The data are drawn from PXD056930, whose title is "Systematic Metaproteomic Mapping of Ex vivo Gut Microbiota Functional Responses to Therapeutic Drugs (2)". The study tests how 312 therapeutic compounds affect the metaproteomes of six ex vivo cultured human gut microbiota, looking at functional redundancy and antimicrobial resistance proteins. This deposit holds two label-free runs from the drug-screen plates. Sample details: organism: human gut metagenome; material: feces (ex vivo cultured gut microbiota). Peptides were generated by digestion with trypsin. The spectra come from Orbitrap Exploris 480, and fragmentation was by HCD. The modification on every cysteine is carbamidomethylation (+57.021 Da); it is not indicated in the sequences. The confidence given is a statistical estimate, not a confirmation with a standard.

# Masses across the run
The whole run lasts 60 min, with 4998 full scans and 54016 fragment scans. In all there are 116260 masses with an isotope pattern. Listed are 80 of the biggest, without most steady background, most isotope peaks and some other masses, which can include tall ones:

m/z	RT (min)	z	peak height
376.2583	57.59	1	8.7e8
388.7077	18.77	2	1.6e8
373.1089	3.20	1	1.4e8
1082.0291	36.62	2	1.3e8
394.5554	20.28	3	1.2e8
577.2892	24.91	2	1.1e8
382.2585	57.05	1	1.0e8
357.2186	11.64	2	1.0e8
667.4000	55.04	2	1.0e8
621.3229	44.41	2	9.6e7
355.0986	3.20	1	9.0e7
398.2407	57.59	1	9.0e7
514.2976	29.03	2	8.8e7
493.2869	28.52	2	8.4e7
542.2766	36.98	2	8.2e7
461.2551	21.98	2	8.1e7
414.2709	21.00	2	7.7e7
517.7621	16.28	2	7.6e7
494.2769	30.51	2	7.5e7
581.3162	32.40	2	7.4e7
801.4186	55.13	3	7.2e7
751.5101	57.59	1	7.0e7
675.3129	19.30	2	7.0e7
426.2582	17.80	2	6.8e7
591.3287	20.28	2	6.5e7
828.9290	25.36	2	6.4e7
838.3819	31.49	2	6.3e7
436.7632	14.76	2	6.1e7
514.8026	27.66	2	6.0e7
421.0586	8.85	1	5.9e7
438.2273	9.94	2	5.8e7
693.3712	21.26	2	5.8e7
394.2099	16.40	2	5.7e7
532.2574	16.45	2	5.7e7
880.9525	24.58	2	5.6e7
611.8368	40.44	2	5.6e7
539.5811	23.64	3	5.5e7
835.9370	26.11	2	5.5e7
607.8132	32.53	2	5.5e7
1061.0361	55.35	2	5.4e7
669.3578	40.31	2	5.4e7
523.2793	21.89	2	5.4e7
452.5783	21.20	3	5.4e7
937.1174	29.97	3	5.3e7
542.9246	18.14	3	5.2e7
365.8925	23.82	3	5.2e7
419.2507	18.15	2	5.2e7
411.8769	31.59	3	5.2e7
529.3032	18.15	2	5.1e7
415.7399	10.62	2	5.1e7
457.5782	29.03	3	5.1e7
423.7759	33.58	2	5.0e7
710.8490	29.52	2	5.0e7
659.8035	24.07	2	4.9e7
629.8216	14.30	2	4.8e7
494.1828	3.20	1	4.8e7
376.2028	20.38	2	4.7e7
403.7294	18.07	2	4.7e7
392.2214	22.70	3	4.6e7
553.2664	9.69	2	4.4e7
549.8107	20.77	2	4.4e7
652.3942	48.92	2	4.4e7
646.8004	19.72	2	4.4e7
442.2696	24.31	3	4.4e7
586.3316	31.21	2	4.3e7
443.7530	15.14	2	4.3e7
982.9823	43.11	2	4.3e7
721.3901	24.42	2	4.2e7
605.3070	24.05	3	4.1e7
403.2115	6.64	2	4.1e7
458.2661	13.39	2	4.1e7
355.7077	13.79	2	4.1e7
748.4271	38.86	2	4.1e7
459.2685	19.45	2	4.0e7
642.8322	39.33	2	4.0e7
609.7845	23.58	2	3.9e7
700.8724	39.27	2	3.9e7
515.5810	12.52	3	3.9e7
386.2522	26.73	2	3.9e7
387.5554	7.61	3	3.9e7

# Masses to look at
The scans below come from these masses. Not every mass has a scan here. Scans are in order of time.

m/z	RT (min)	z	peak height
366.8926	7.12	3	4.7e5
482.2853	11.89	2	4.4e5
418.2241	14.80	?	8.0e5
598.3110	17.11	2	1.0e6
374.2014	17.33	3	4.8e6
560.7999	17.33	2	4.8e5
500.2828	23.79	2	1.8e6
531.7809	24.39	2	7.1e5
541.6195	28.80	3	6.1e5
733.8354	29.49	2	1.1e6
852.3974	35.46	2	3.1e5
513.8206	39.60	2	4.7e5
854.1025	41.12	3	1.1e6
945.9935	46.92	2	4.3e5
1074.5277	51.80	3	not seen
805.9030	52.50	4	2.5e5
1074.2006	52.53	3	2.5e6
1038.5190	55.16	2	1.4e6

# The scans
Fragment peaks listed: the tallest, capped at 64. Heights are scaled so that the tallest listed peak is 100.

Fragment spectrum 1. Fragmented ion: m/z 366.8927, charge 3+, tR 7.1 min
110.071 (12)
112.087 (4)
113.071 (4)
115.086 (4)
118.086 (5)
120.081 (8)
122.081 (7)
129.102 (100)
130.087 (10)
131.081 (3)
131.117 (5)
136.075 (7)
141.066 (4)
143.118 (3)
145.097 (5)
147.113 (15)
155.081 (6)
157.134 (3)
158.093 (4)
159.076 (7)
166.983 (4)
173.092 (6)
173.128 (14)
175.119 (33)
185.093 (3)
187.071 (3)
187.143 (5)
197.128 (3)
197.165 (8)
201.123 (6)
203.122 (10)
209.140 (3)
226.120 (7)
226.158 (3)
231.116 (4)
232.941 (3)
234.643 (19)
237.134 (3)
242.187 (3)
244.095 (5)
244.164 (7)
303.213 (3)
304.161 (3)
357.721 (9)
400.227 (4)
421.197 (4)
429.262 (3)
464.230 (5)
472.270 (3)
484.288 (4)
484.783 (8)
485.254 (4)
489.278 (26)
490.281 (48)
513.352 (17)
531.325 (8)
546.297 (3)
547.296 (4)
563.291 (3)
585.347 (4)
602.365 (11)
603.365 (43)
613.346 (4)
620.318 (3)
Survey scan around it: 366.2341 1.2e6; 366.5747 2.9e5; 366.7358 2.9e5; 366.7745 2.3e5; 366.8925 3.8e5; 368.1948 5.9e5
Fragment ions: {"Imm-R-NH3": 112.087, "y1-NH3": 158.093, "y1": 175.119, "y2": 303.213, "y7++": 429.262, "y8-H2O++": 484.288, "y8-NH3++": 484.783, "y4": 513.352}
Shortlist:
* LQTDKPLKR 0.45

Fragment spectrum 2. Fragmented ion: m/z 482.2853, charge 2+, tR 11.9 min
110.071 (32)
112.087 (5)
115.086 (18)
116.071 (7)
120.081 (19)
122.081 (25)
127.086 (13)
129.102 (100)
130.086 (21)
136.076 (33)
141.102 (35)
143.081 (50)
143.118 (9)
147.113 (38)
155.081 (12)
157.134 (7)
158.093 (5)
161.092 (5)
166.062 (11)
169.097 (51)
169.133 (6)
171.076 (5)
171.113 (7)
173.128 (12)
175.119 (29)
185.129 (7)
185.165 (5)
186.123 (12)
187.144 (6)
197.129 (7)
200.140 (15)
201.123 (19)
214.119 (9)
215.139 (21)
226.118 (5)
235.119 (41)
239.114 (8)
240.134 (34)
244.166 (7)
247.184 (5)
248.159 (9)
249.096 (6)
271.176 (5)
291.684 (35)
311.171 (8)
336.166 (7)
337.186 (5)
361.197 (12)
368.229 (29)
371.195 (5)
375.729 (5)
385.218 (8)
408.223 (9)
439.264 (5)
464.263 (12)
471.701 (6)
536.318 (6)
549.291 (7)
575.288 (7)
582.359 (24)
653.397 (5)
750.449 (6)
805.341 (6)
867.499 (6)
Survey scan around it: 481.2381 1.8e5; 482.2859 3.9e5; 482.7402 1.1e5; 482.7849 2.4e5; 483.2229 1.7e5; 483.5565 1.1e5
Fragment ions: {"a2": 115.086, "b2": 143.081, "a3": 186.123, "y2-H2O": 197.129, "b3": 214.119, "y2": 215.139, "y6++": 291.684, "b4": 311.171, "y8++": 375.729, "y6": 582.359, "y7": 653.397, "y8": 750.449}
Shortlist:
* AAAPAPAAKPV 0.90
* AAPAPVAAAPK 0.05
More than one peptide fits the precursor and some of the fragments.

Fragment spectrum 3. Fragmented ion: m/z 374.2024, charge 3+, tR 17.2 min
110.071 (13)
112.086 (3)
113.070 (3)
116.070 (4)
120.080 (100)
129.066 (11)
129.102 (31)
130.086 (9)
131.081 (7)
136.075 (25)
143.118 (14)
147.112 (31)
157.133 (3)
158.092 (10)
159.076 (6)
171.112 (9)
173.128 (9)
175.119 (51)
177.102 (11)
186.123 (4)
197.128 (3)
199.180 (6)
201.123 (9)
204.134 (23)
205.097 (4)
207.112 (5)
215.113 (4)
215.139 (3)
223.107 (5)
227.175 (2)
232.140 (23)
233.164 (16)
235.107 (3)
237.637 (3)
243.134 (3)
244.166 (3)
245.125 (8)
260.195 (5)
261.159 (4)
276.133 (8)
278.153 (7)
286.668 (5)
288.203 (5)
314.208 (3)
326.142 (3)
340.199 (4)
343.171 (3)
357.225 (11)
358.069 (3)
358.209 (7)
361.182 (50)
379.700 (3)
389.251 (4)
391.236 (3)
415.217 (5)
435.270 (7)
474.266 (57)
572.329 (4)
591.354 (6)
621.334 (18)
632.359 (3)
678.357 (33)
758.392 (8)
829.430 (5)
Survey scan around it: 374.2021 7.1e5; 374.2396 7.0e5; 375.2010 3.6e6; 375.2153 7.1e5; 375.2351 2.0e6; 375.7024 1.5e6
Fragment ions: {"Imm-H": 110.071, "Imm-R-NH3": 112.086, "Imm-F": 120.080, "Imm-Y": 136.075, "y1-NH3": 158.092, "y1": 175.119, "y4-NH3++": 278.153, "y4++": 286.668, "y2": 288.203, "y6++": 379.700, "y7++": 415.217, "y3": 435.270, "y4": 572.329, "y6": 758.392, "y7": 829.430}
Shortlist:
* KYAGEHFLR 0.99

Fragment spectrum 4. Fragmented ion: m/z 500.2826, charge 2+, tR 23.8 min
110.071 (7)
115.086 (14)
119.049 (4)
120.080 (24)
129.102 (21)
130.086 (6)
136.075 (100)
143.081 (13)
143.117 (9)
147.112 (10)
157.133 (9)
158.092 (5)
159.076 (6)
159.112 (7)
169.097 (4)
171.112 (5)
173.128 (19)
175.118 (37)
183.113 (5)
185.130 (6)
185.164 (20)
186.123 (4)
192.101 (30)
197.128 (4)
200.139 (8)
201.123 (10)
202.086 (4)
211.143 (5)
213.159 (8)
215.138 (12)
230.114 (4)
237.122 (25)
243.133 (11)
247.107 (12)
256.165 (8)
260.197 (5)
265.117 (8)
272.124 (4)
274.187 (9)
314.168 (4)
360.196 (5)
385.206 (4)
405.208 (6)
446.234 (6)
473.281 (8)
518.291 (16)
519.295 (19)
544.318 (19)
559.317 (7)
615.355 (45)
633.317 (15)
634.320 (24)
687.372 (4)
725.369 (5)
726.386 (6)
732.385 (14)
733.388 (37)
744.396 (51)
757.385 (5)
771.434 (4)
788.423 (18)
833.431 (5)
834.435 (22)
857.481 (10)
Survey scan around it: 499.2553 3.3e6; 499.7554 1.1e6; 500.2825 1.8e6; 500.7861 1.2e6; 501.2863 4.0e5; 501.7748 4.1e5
Fragment ions: {"a2": 115.086, "b2": 143.081, "y1-NH3": 158.092, "y1": 175.118, "b3": 256.165, "internal EAA": 272.124, "internal AIE": 314.168, "y3": 360.196, "b4": 385.206, "y4": 473.281, "y5": 544.318, "y6": 615.355, "y7-H2O": 726.386, "y7": 744.396, "y8": 857.481}
Shortlist:
* AAIEAALNAR 0.99
Likely co-fragmented peptide: YTVDLTER (2+, m/z 498.75): b2 265.117, y3 405.208, y4 518.291, y5 633.317, y6 732.385, y7 833.431

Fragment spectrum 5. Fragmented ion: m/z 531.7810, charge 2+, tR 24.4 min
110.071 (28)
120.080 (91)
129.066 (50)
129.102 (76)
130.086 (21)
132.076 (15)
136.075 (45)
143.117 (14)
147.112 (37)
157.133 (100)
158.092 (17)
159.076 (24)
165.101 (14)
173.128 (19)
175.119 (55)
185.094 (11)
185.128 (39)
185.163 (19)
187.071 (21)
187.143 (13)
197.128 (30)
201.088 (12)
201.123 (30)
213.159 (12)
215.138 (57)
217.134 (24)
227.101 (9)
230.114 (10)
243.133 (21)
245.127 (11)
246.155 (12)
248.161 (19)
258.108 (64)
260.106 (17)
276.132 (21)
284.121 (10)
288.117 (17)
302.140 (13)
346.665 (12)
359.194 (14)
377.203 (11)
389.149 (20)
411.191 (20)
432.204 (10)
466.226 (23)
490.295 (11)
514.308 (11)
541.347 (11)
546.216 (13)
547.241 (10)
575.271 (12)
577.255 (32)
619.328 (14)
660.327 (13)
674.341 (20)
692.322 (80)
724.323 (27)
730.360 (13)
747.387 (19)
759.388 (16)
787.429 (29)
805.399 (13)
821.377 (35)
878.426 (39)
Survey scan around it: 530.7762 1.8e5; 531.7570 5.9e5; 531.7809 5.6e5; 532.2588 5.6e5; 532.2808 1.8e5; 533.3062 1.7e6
Fragment ions: {"y1-H2O": 129.102, "y1-NH3": 130.086, "y1": 147.112, "a2": 157.133, "b2": 185.128, "y2": 248.161, "y3-H2O": 359.194, "y3": 377.203, "internal MQE": 389.149, "y5": 619.328, "y6-NH3": 730.360, "y6": 747.387, "y7": 878.426}
Shortlist:
* AIMQEIETK 0.99

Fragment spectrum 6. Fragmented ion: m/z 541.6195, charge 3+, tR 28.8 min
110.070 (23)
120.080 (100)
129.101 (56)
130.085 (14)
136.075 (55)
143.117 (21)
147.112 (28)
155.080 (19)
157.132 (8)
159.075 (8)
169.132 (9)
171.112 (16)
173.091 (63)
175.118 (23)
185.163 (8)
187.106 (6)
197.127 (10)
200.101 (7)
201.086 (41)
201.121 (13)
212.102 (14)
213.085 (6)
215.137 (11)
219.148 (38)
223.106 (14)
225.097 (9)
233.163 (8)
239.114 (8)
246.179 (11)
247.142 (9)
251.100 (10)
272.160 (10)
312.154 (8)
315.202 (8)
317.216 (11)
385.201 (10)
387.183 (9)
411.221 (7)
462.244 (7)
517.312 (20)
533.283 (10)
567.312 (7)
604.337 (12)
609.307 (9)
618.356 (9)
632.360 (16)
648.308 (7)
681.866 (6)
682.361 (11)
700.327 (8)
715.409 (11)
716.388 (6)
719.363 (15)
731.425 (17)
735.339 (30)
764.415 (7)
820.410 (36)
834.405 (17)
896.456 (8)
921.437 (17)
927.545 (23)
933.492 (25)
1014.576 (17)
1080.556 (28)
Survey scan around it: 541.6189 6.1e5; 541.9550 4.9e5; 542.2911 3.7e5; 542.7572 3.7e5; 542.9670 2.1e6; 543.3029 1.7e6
Fragment ions: {"Imm-F": 120.080, "y1-H2O": 129.101, "y1-NH3": 130.085, "y1": 147.112, "a2": 173.091, "b2": 201.086, "internal TGI": 272.160, "y5": 604.337, "y6": 719.363, "y7": 820.410, "y8": 933.492, "y9": 1080.556}
Shortlist:
* AEATGIFLTDETARK 0.50
* AEATGLFLTDETARK 0.50
The I/L forms fit the peaks equally well.

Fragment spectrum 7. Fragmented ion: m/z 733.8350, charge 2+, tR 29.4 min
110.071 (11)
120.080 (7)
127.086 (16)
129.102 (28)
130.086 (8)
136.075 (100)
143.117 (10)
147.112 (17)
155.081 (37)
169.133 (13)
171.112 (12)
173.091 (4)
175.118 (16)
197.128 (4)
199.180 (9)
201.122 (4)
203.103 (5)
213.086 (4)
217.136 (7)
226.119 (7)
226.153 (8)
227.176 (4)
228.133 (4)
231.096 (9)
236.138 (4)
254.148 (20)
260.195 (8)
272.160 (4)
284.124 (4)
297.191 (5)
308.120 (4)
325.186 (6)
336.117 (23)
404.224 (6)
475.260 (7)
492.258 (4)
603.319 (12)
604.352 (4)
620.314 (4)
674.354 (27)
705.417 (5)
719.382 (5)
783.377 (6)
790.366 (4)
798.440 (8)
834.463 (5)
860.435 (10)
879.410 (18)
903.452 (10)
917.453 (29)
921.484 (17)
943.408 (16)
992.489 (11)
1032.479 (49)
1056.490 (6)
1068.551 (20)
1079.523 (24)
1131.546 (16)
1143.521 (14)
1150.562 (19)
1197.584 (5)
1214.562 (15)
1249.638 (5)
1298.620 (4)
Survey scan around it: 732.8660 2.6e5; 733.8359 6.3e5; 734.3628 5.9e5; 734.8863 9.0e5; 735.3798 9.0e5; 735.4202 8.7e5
Fragment ions: {"Imm-Y": 136.075, "y1": 175.118, "a3": 308.120, "b3": 336.117, "y4": 404.224, "y5": 475.260, "y6": 603.319, "y7": 674.354, "y8": 860.435, "y9": 917.453, "y10": 1032.479, "y11": 1131.546}
Shortlist:
* DGYVDGWAQAGTAR 0.99

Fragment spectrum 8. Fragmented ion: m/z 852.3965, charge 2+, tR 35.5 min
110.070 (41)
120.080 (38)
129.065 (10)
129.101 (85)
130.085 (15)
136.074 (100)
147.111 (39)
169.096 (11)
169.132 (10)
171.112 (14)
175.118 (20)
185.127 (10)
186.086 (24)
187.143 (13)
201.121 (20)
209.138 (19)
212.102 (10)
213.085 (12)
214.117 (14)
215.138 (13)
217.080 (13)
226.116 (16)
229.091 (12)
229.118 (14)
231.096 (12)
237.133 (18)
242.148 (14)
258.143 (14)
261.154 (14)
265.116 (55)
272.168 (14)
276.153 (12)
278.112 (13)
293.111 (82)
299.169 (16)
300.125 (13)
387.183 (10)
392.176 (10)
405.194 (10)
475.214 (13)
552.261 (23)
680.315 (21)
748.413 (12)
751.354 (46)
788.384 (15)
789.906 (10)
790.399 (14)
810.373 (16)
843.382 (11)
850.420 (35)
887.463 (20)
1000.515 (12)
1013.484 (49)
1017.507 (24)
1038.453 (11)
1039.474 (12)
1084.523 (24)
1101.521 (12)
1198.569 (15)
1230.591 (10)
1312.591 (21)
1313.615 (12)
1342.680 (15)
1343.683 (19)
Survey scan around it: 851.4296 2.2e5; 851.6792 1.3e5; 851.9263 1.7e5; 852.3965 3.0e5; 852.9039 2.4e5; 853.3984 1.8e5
Fragment ions: {"Imm-F": 120.080, "y1-H2O": 129.101, "y1-NH3": 130.085, "Imm-Y": 136.074, "y1": 147.111, "internal VA": 171.112, "internal NA": 186.086, "internal EV-CO": 201.121, "internal VN": 214.117, "internal NN": 229.091, "internal EV": 229.118, "y2-H2O": 258.143, "a2": 265.116, "y2": 276.153, "b2": 293.111, "internal VAQ": 299.169, "internal NNA": 300.125, "y3-H2O": 387.183, "b3": 392.176, "y3": 405.194, "y4": 552.261, "y5": 680.315, "y6": 751.354, "prec-H2O++": 843.382, "y7": 850.420, "y8": 1013.484, "y9": 1084.523, "y10": 1198.569, "y11": 1312.591}
Shortlist:
* YEVNNAYVAQFEEK 0.99

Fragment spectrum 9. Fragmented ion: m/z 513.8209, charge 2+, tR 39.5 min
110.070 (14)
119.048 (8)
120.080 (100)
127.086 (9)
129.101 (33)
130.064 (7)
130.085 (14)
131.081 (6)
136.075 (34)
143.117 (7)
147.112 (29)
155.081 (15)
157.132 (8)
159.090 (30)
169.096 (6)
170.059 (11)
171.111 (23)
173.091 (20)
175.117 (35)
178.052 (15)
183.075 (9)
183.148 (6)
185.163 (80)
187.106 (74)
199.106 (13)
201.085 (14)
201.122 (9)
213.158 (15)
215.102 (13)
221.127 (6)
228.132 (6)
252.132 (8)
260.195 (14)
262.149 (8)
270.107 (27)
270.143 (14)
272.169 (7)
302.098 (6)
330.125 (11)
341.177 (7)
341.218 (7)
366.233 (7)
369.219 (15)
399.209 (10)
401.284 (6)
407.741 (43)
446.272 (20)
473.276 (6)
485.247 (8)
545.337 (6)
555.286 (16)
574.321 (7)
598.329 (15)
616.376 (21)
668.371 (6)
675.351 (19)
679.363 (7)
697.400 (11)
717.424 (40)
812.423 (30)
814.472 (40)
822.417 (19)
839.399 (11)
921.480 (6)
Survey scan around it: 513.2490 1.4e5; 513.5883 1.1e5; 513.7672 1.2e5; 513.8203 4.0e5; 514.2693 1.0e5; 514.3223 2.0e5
Fragment ions: {"y1-H2O": 129.101, "y1-NH3": 130.085, "y1": 147.112, "Imm-W": 159.090, "a2": 185.163, "b2": 213.158, "internal PTA-H2O": 252.132, "y2": 260.195, "internal PTA": 270.143, "y7++": 407.741, "y3": 446.272, "y4": 545.337, "internal PTAVW": 555.286, "y5": 616.376, "internal PTAVWL": 668.371, "y6": 717.424, "y7": 814.472}
Shortlist:
* VIPTAVWLK 0.99
Likely co-fragmented peptide: EAFPGDVFYLHSR (3+, m/z 513.25): y1 175.117, b2 201.085, y2 262.149, y3 399.209, y5 675.351, y6 822.417, y7 921.480

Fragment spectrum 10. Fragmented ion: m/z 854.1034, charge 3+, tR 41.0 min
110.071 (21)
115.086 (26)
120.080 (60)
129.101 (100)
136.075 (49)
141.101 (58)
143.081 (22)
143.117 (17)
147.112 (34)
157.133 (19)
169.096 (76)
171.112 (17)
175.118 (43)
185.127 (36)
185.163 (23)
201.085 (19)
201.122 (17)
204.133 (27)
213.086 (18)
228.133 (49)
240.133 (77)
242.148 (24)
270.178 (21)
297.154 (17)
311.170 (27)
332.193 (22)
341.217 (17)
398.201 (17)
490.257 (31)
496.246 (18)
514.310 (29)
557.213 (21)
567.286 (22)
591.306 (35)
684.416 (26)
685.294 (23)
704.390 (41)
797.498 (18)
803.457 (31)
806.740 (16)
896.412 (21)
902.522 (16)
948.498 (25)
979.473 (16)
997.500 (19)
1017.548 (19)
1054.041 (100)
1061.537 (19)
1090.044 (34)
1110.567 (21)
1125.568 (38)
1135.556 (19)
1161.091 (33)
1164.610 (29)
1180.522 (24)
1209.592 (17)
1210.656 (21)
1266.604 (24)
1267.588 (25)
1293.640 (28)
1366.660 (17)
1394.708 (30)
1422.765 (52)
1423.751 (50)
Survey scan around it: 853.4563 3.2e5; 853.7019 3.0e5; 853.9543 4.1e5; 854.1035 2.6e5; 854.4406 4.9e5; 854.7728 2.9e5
Fragment ions: {"a2": 115.086, "Imm-F": 120.080, "y1-H2O": 129.101, "b2": 143.081, "y1": 147.112, "y2": 204.133, "b3": 240.133, "internal PAAG": 297.154, "b4": 311.170, "y4": 332.193, "y6": 490.257, "b7": 496.246, "b8": 567.286, "y7": 591.306, "y8": 704.390, "y9": 803.457, "y26+++": 806.740, "y10": 902.522, "y20++": 997.500, "y11": 1017.548, "y22++": 1061.537, "y23++": 1090.044, "y24++": 1125.568, "y25++": 1161.091, "y12": 1164.610, "y26++": 1209.592, "y14": 1394.708}
Shortlist:
* AAPAAGGAAAAEEKTEFDVVLTSAGAGK 0.99

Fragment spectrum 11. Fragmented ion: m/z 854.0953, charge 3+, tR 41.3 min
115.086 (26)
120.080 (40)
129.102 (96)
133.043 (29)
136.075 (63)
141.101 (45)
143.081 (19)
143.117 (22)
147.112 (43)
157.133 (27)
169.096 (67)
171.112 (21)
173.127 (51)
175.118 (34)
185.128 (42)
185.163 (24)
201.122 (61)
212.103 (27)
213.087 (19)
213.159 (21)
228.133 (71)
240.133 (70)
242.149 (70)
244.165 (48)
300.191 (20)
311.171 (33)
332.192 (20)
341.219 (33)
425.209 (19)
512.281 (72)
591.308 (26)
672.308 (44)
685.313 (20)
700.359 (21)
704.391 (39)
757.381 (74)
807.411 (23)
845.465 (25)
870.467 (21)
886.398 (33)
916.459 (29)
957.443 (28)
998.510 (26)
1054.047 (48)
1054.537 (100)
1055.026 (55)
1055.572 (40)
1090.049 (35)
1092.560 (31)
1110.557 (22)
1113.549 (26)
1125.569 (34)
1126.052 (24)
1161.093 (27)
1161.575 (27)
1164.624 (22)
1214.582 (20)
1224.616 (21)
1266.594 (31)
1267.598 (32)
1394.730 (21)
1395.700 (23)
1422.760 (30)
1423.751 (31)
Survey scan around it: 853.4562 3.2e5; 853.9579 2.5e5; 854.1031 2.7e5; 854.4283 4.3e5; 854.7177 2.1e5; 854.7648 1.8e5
The same precursor as scan 10 and at about the same time. Recurring here: scan 10's b4, y1, y4, y7, y8, y12, y23++ and y24++.
Fragment ions: {"a2": 115.086, "Imm-F": 120.080, "y1-H2O": 129.102, "b2": 143.081, "y1": 147.112, "b3": 240.133, "b4": 311.171, "y4": 332.192, "y7": 591.308, "y8": 704.391, "y23++": 1090.049, "y24++": 1125.569, "y12": 1164.624}
Shortlist:
* AAPAAGGAAAAEEKTEFDVVLTSAGAGK 0.90

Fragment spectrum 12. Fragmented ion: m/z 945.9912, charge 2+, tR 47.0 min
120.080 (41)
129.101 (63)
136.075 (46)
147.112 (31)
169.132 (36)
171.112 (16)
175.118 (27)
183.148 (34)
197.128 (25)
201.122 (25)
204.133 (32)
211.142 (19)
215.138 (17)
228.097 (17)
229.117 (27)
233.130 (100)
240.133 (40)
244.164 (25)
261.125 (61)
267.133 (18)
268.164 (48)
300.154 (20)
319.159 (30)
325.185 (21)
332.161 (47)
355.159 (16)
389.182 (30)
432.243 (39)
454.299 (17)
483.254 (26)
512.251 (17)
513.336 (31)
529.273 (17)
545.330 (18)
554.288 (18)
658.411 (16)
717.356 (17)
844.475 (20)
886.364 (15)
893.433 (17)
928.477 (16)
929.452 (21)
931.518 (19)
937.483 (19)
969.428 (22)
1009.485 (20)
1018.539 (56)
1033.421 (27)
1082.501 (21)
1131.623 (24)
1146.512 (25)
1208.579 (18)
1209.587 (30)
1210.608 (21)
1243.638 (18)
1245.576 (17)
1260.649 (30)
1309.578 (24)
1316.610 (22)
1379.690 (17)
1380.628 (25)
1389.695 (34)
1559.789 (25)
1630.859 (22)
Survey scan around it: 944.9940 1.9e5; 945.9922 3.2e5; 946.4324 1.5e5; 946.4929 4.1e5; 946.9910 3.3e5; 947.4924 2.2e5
Fragment ions: {"y1-H2O": 129.101, "y1": 147.112, "b2-CH4SO": 197.128, "y2": 204.133, "a2": 233.130, "b2": 261.125, "b3-CH4SO": 268.164, "internal GLE": 300.154, "y3": 319.159, "b4-CH4SO": 325.185, "b3": 332.161, "b4": 389.182, "y4": 432.243, "y5": 545.330, "y6": 658.411, "y8": 844.475, "y9": 931.518, "prec-NH3++": 937.483, "y10": 1018.539, "y11": 1131.623, "y12-NH3": 1243.638, "y12": 1260.649, "y13": 1389.695, "y15": 1559.789, "y16": 1630.859}
Shortlist:
* M(+15.99)IAGLEEISSGELIIDGK 0.99

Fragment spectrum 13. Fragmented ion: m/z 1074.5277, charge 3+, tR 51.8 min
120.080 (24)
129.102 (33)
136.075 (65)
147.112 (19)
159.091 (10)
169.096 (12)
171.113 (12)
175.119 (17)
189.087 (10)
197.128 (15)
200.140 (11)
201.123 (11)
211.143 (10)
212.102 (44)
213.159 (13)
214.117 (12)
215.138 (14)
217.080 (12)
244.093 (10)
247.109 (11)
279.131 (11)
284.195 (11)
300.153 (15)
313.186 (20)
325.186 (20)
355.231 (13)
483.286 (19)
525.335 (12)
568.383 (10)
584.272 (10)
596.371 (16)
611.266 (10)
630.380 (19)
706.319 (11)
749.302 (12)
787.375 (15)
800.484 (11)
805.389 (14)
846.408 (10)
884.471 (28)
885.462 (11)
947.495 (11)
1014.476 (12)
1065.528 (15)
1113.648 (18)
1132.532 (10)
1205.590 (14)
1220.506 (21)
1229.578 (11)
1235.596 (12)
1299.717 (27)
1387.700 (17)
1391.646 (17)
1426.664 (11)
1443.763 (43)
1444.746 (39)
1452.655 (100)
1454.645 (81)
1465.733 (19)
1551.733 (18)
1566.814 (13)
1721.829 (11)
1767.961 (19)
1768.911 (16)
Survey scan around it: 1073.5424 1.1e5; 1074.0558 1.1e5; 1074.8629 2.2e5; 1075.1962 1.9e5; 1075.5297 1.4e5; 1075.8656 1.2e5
Fragment ions: {"y1-H2O": 129.102, "Imm-Y": 136.075, "y1": 147.112, "internal EGG": 244.093, "internal LAV": 284.195, "internal EAV": 300.153, "internal PNL": 325.186, "internal ALAV": 355.231, "y6": 630.380, "b7": 706.319, "b8-H2O": 787.375, "y8": 800.484, "b8": 805.389, "y18++": 884.471, "y11": 1113.648, "b13": 1220.506, "y13": 1299.717, "y15": 1443.763, "b15": 1454.645, "y18": 1767.961}
Shortlist:
* SKGM(+15.99)NTAVGDEGGYAPNLGSN(+0.98)AEALAVIAEAVK 0.85

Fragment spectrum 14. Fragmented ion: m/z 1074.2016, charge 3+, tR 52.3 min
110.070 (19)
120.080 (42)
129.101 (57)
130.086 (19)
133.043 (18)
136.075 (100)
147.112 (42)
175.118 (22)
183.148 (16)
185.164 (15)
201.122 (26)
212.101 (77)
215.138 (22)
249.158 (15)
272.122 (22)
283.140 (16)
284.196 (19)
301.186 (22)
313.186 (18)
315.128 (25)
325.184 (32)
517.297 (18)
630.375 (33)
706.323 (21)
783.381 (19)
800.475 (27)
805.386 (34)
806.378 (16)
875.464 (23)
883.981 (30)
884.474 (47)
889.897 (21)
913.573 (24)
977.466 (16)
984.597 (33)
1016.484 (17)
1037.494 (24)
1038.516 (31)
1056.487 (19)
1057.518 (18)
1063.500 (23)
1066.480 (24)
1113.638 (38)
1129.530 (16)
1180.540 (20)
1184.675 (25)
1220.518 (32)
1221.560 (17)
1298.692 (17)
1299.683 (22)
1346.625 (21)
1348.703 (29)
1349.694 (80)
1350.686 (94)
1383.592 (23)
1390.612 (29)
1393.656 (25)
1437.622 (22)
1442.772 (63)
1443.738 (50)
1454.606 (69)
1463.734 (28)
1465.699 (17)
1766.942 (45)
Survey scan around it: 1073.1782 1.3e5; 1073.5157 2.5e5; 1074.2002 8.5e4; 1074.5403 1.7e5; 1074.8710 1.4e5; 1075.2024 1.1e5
Relative to scan 13, this peptide measures about 0.98 Da lighter. The peaks in common include that scan's b7, b8, b13, y1, y6, y8 and y11. Moved by the same mass, divided by the ion's charge: that scan's y15 to 1442.772, y18++ to 883.981.
Fragment ions: {"y1-H2O": 129.101, "y1-NH3": 130.086, "Imm-Y": 136.075, "y1": 147.112, "internal VGD": 272.122, "internal APN": 283.140, "internal LAV": 284.196, "internal NAE": 315.128, "internal PNL": 325.184, "y5": 517.297, "y6": 630.375, "b7": 706.323, "y8": 800.475, "b8": 805.386, "y18-NH3++": 875.464, "y18++": 883.981, "b18++": 889.897, "y9": 913.573, "y10": 984.597, "y11": 1113.638, "y12": 1184.675, "b13": 1220.518, "b14": 1383.592, "b15-CH4SO": 1390.612, "y15": 1442.772, "b15": 1454.606, "y30-H2O++": 1465.699, "y18": 1766.942}
Shortlist:
* SKGM(+15.99)NTAVGDEGGYAPNLGSNAEALAVIAEAVK 0.90

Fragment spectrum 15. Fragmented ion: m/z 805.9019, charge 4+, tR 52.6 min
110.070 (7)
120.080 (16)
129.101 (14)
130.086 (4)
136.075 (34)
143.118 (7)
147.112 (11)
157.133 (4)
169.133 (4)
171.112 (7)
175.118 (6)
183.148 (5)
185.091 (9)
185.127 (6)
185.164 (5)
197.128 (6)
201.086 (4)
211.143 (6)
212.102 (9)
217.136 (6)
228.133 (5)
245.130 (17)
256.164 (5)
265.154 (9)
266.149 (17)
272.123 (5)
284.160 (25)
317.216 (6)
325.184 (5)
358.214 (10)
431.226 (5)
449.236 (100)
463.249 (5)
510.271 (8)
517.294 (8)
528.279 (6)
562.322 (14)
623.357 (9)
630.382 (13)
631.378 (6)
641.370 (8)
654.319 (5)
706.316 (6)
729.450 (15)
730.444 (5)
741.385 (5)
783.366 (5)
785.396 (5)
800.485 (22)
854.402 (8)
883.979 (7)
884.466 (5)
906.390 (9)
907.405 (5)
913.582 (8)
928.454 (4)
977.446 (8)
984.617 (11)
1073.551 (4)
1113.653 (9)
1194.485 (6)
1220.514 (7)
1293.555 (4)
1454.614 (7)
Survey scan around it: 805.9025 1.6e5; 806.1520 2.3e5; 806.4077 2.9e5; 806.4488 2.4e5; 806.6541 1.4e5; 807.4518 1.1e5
The same neutral mass as scan 14, at another charge and at about the same time. The peaks in common include that scan's y1, y5, y6, y8, y9, y10, y11 and y18++.
Fragment ions: {"y1-H2O": 129.101, "y1-NH3": 130.086, "Imm-Y": 136.075, "y1": 147.112, "internal AVG": 228.133, "internal ALA": 256.164, "internal VGD": 272.123, "y3": 317.216, "internal PNL": 325.184, "y5": 517.294, "y6": 630.382, "b7": 706.316, "y7": 729.450, "b8-CH4SO": 741.385, "y8": 800.485, "y18++": 883.979, "y9": 913.582, "b10": 977.446, "y10": 984.617, "y11": 1113.653, "b13": 1220.514, "b15": 1454.614}
Shortlist:
* SKGM(+15.99)NTAVGDEGGYAPNLGSNAEALAVIAEAVK 0.90

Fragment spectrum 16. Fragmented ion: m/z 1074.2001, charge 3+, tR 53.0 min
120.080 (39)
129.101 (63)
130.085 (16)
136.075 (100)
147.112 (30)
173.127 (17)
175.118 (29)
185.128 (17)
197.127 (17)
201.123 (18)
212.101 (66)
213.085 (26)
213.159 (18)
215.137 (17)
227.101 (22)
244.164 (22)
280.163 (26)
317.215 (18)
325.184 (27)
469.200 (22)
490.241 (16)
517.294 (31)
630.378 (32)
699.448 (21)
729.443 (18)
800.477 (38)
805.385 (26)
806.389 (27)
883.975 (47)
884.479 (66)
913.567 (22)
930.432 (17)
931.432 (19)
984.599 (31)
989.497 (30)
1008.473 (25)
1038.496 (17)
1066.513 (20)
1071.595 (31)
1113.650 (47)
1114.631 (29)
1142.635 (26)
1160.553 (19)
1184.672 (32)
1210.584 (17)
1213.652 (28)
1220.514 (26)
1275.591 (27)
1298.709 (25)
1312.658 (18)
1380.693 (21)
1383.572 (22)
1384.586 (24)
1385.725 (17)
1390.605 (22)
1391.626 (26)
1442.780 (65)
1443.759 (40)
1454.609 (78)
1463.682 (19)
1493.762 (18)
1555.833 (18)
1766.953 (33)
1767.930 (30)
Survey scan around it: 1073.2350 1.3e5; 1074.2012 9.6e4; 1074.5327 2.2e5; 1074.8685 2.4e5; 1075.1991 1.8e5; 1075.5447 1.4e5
Same neutral mass as scan 15, in a different charge state and at about the same time. The peaks in common include that scan's y5, y6, y7, y8, y9, y10, y11 and y18++.
Fragment ions: {"y1-H2O": 129.101, "y1-NH3": 130.085, "Imm-Y": 136.075, "y1": 147.112, "y3": 317.215, "internal PNL": 325.184, "y5": 517.294, "y6": 630.378, "y7": 729.443, "y8": 800.477, "b8": 805.385, "b8 M+1": 806.389, "y18++": 883.975, "y18++ M+1": 884.479, "y9": 913.567, "y10": 984.599, "y11": 1113.650, "y12": 1184.672, "b13": 1220.514, "y13": 1298.709, "b14": 1383.572, "b14 M+1": 1384.586, "y14": 1385.725, "b15-CH4SO": 1390.605, "y15": 1442.780, "b15": 1454.609, "y16": 1555.833, "y18": 1766.953}
Shortlist:
* SKGM(+15.99)NTAVGDEGGYAPNLGSNAEALAVIAEAVK 0.99

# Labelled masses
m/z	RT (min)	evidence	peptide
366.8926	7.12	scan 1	LQTDKPLKR (only a guess)
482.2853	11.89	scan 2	AAAPAPAAKPV
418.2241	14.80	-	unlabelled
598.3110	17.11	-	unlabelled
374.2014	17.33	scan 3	KYAGEHFLR
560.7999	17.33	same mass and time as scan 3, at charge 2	KYAGEHFLR
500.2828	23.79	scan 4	AAIEAALNAR
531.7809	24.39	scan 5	AIMQEIETK
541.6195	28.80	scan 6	AEATGIFLTDETARK (I or L uncertain)
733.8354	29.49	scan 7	DGYVDGWAQAGTAR
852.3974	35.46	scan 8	YEVNNAYVAQFEEK
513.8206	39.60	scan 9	VIPTAVWLK
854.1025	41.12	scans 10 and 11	AAPAAGGAAAAEEKTEFDVVLTSAGAGK
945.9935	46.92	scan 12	M(+15.99)IAGLEEISSGELIIDGK
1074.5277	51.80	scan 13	SKGM(+15.99)NTAVGDEGGYAPNLGSN(+0.98)AEALAVIAEAVK
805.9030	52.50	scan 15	SKGM(+15.99)NTAVGDEGGYAPNLGSNAEALAVIAEAVK
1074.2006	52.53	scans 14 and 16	SKGM(+15.99)NTAVGDEGGYAPNLGSNAEALAVIAEAVK
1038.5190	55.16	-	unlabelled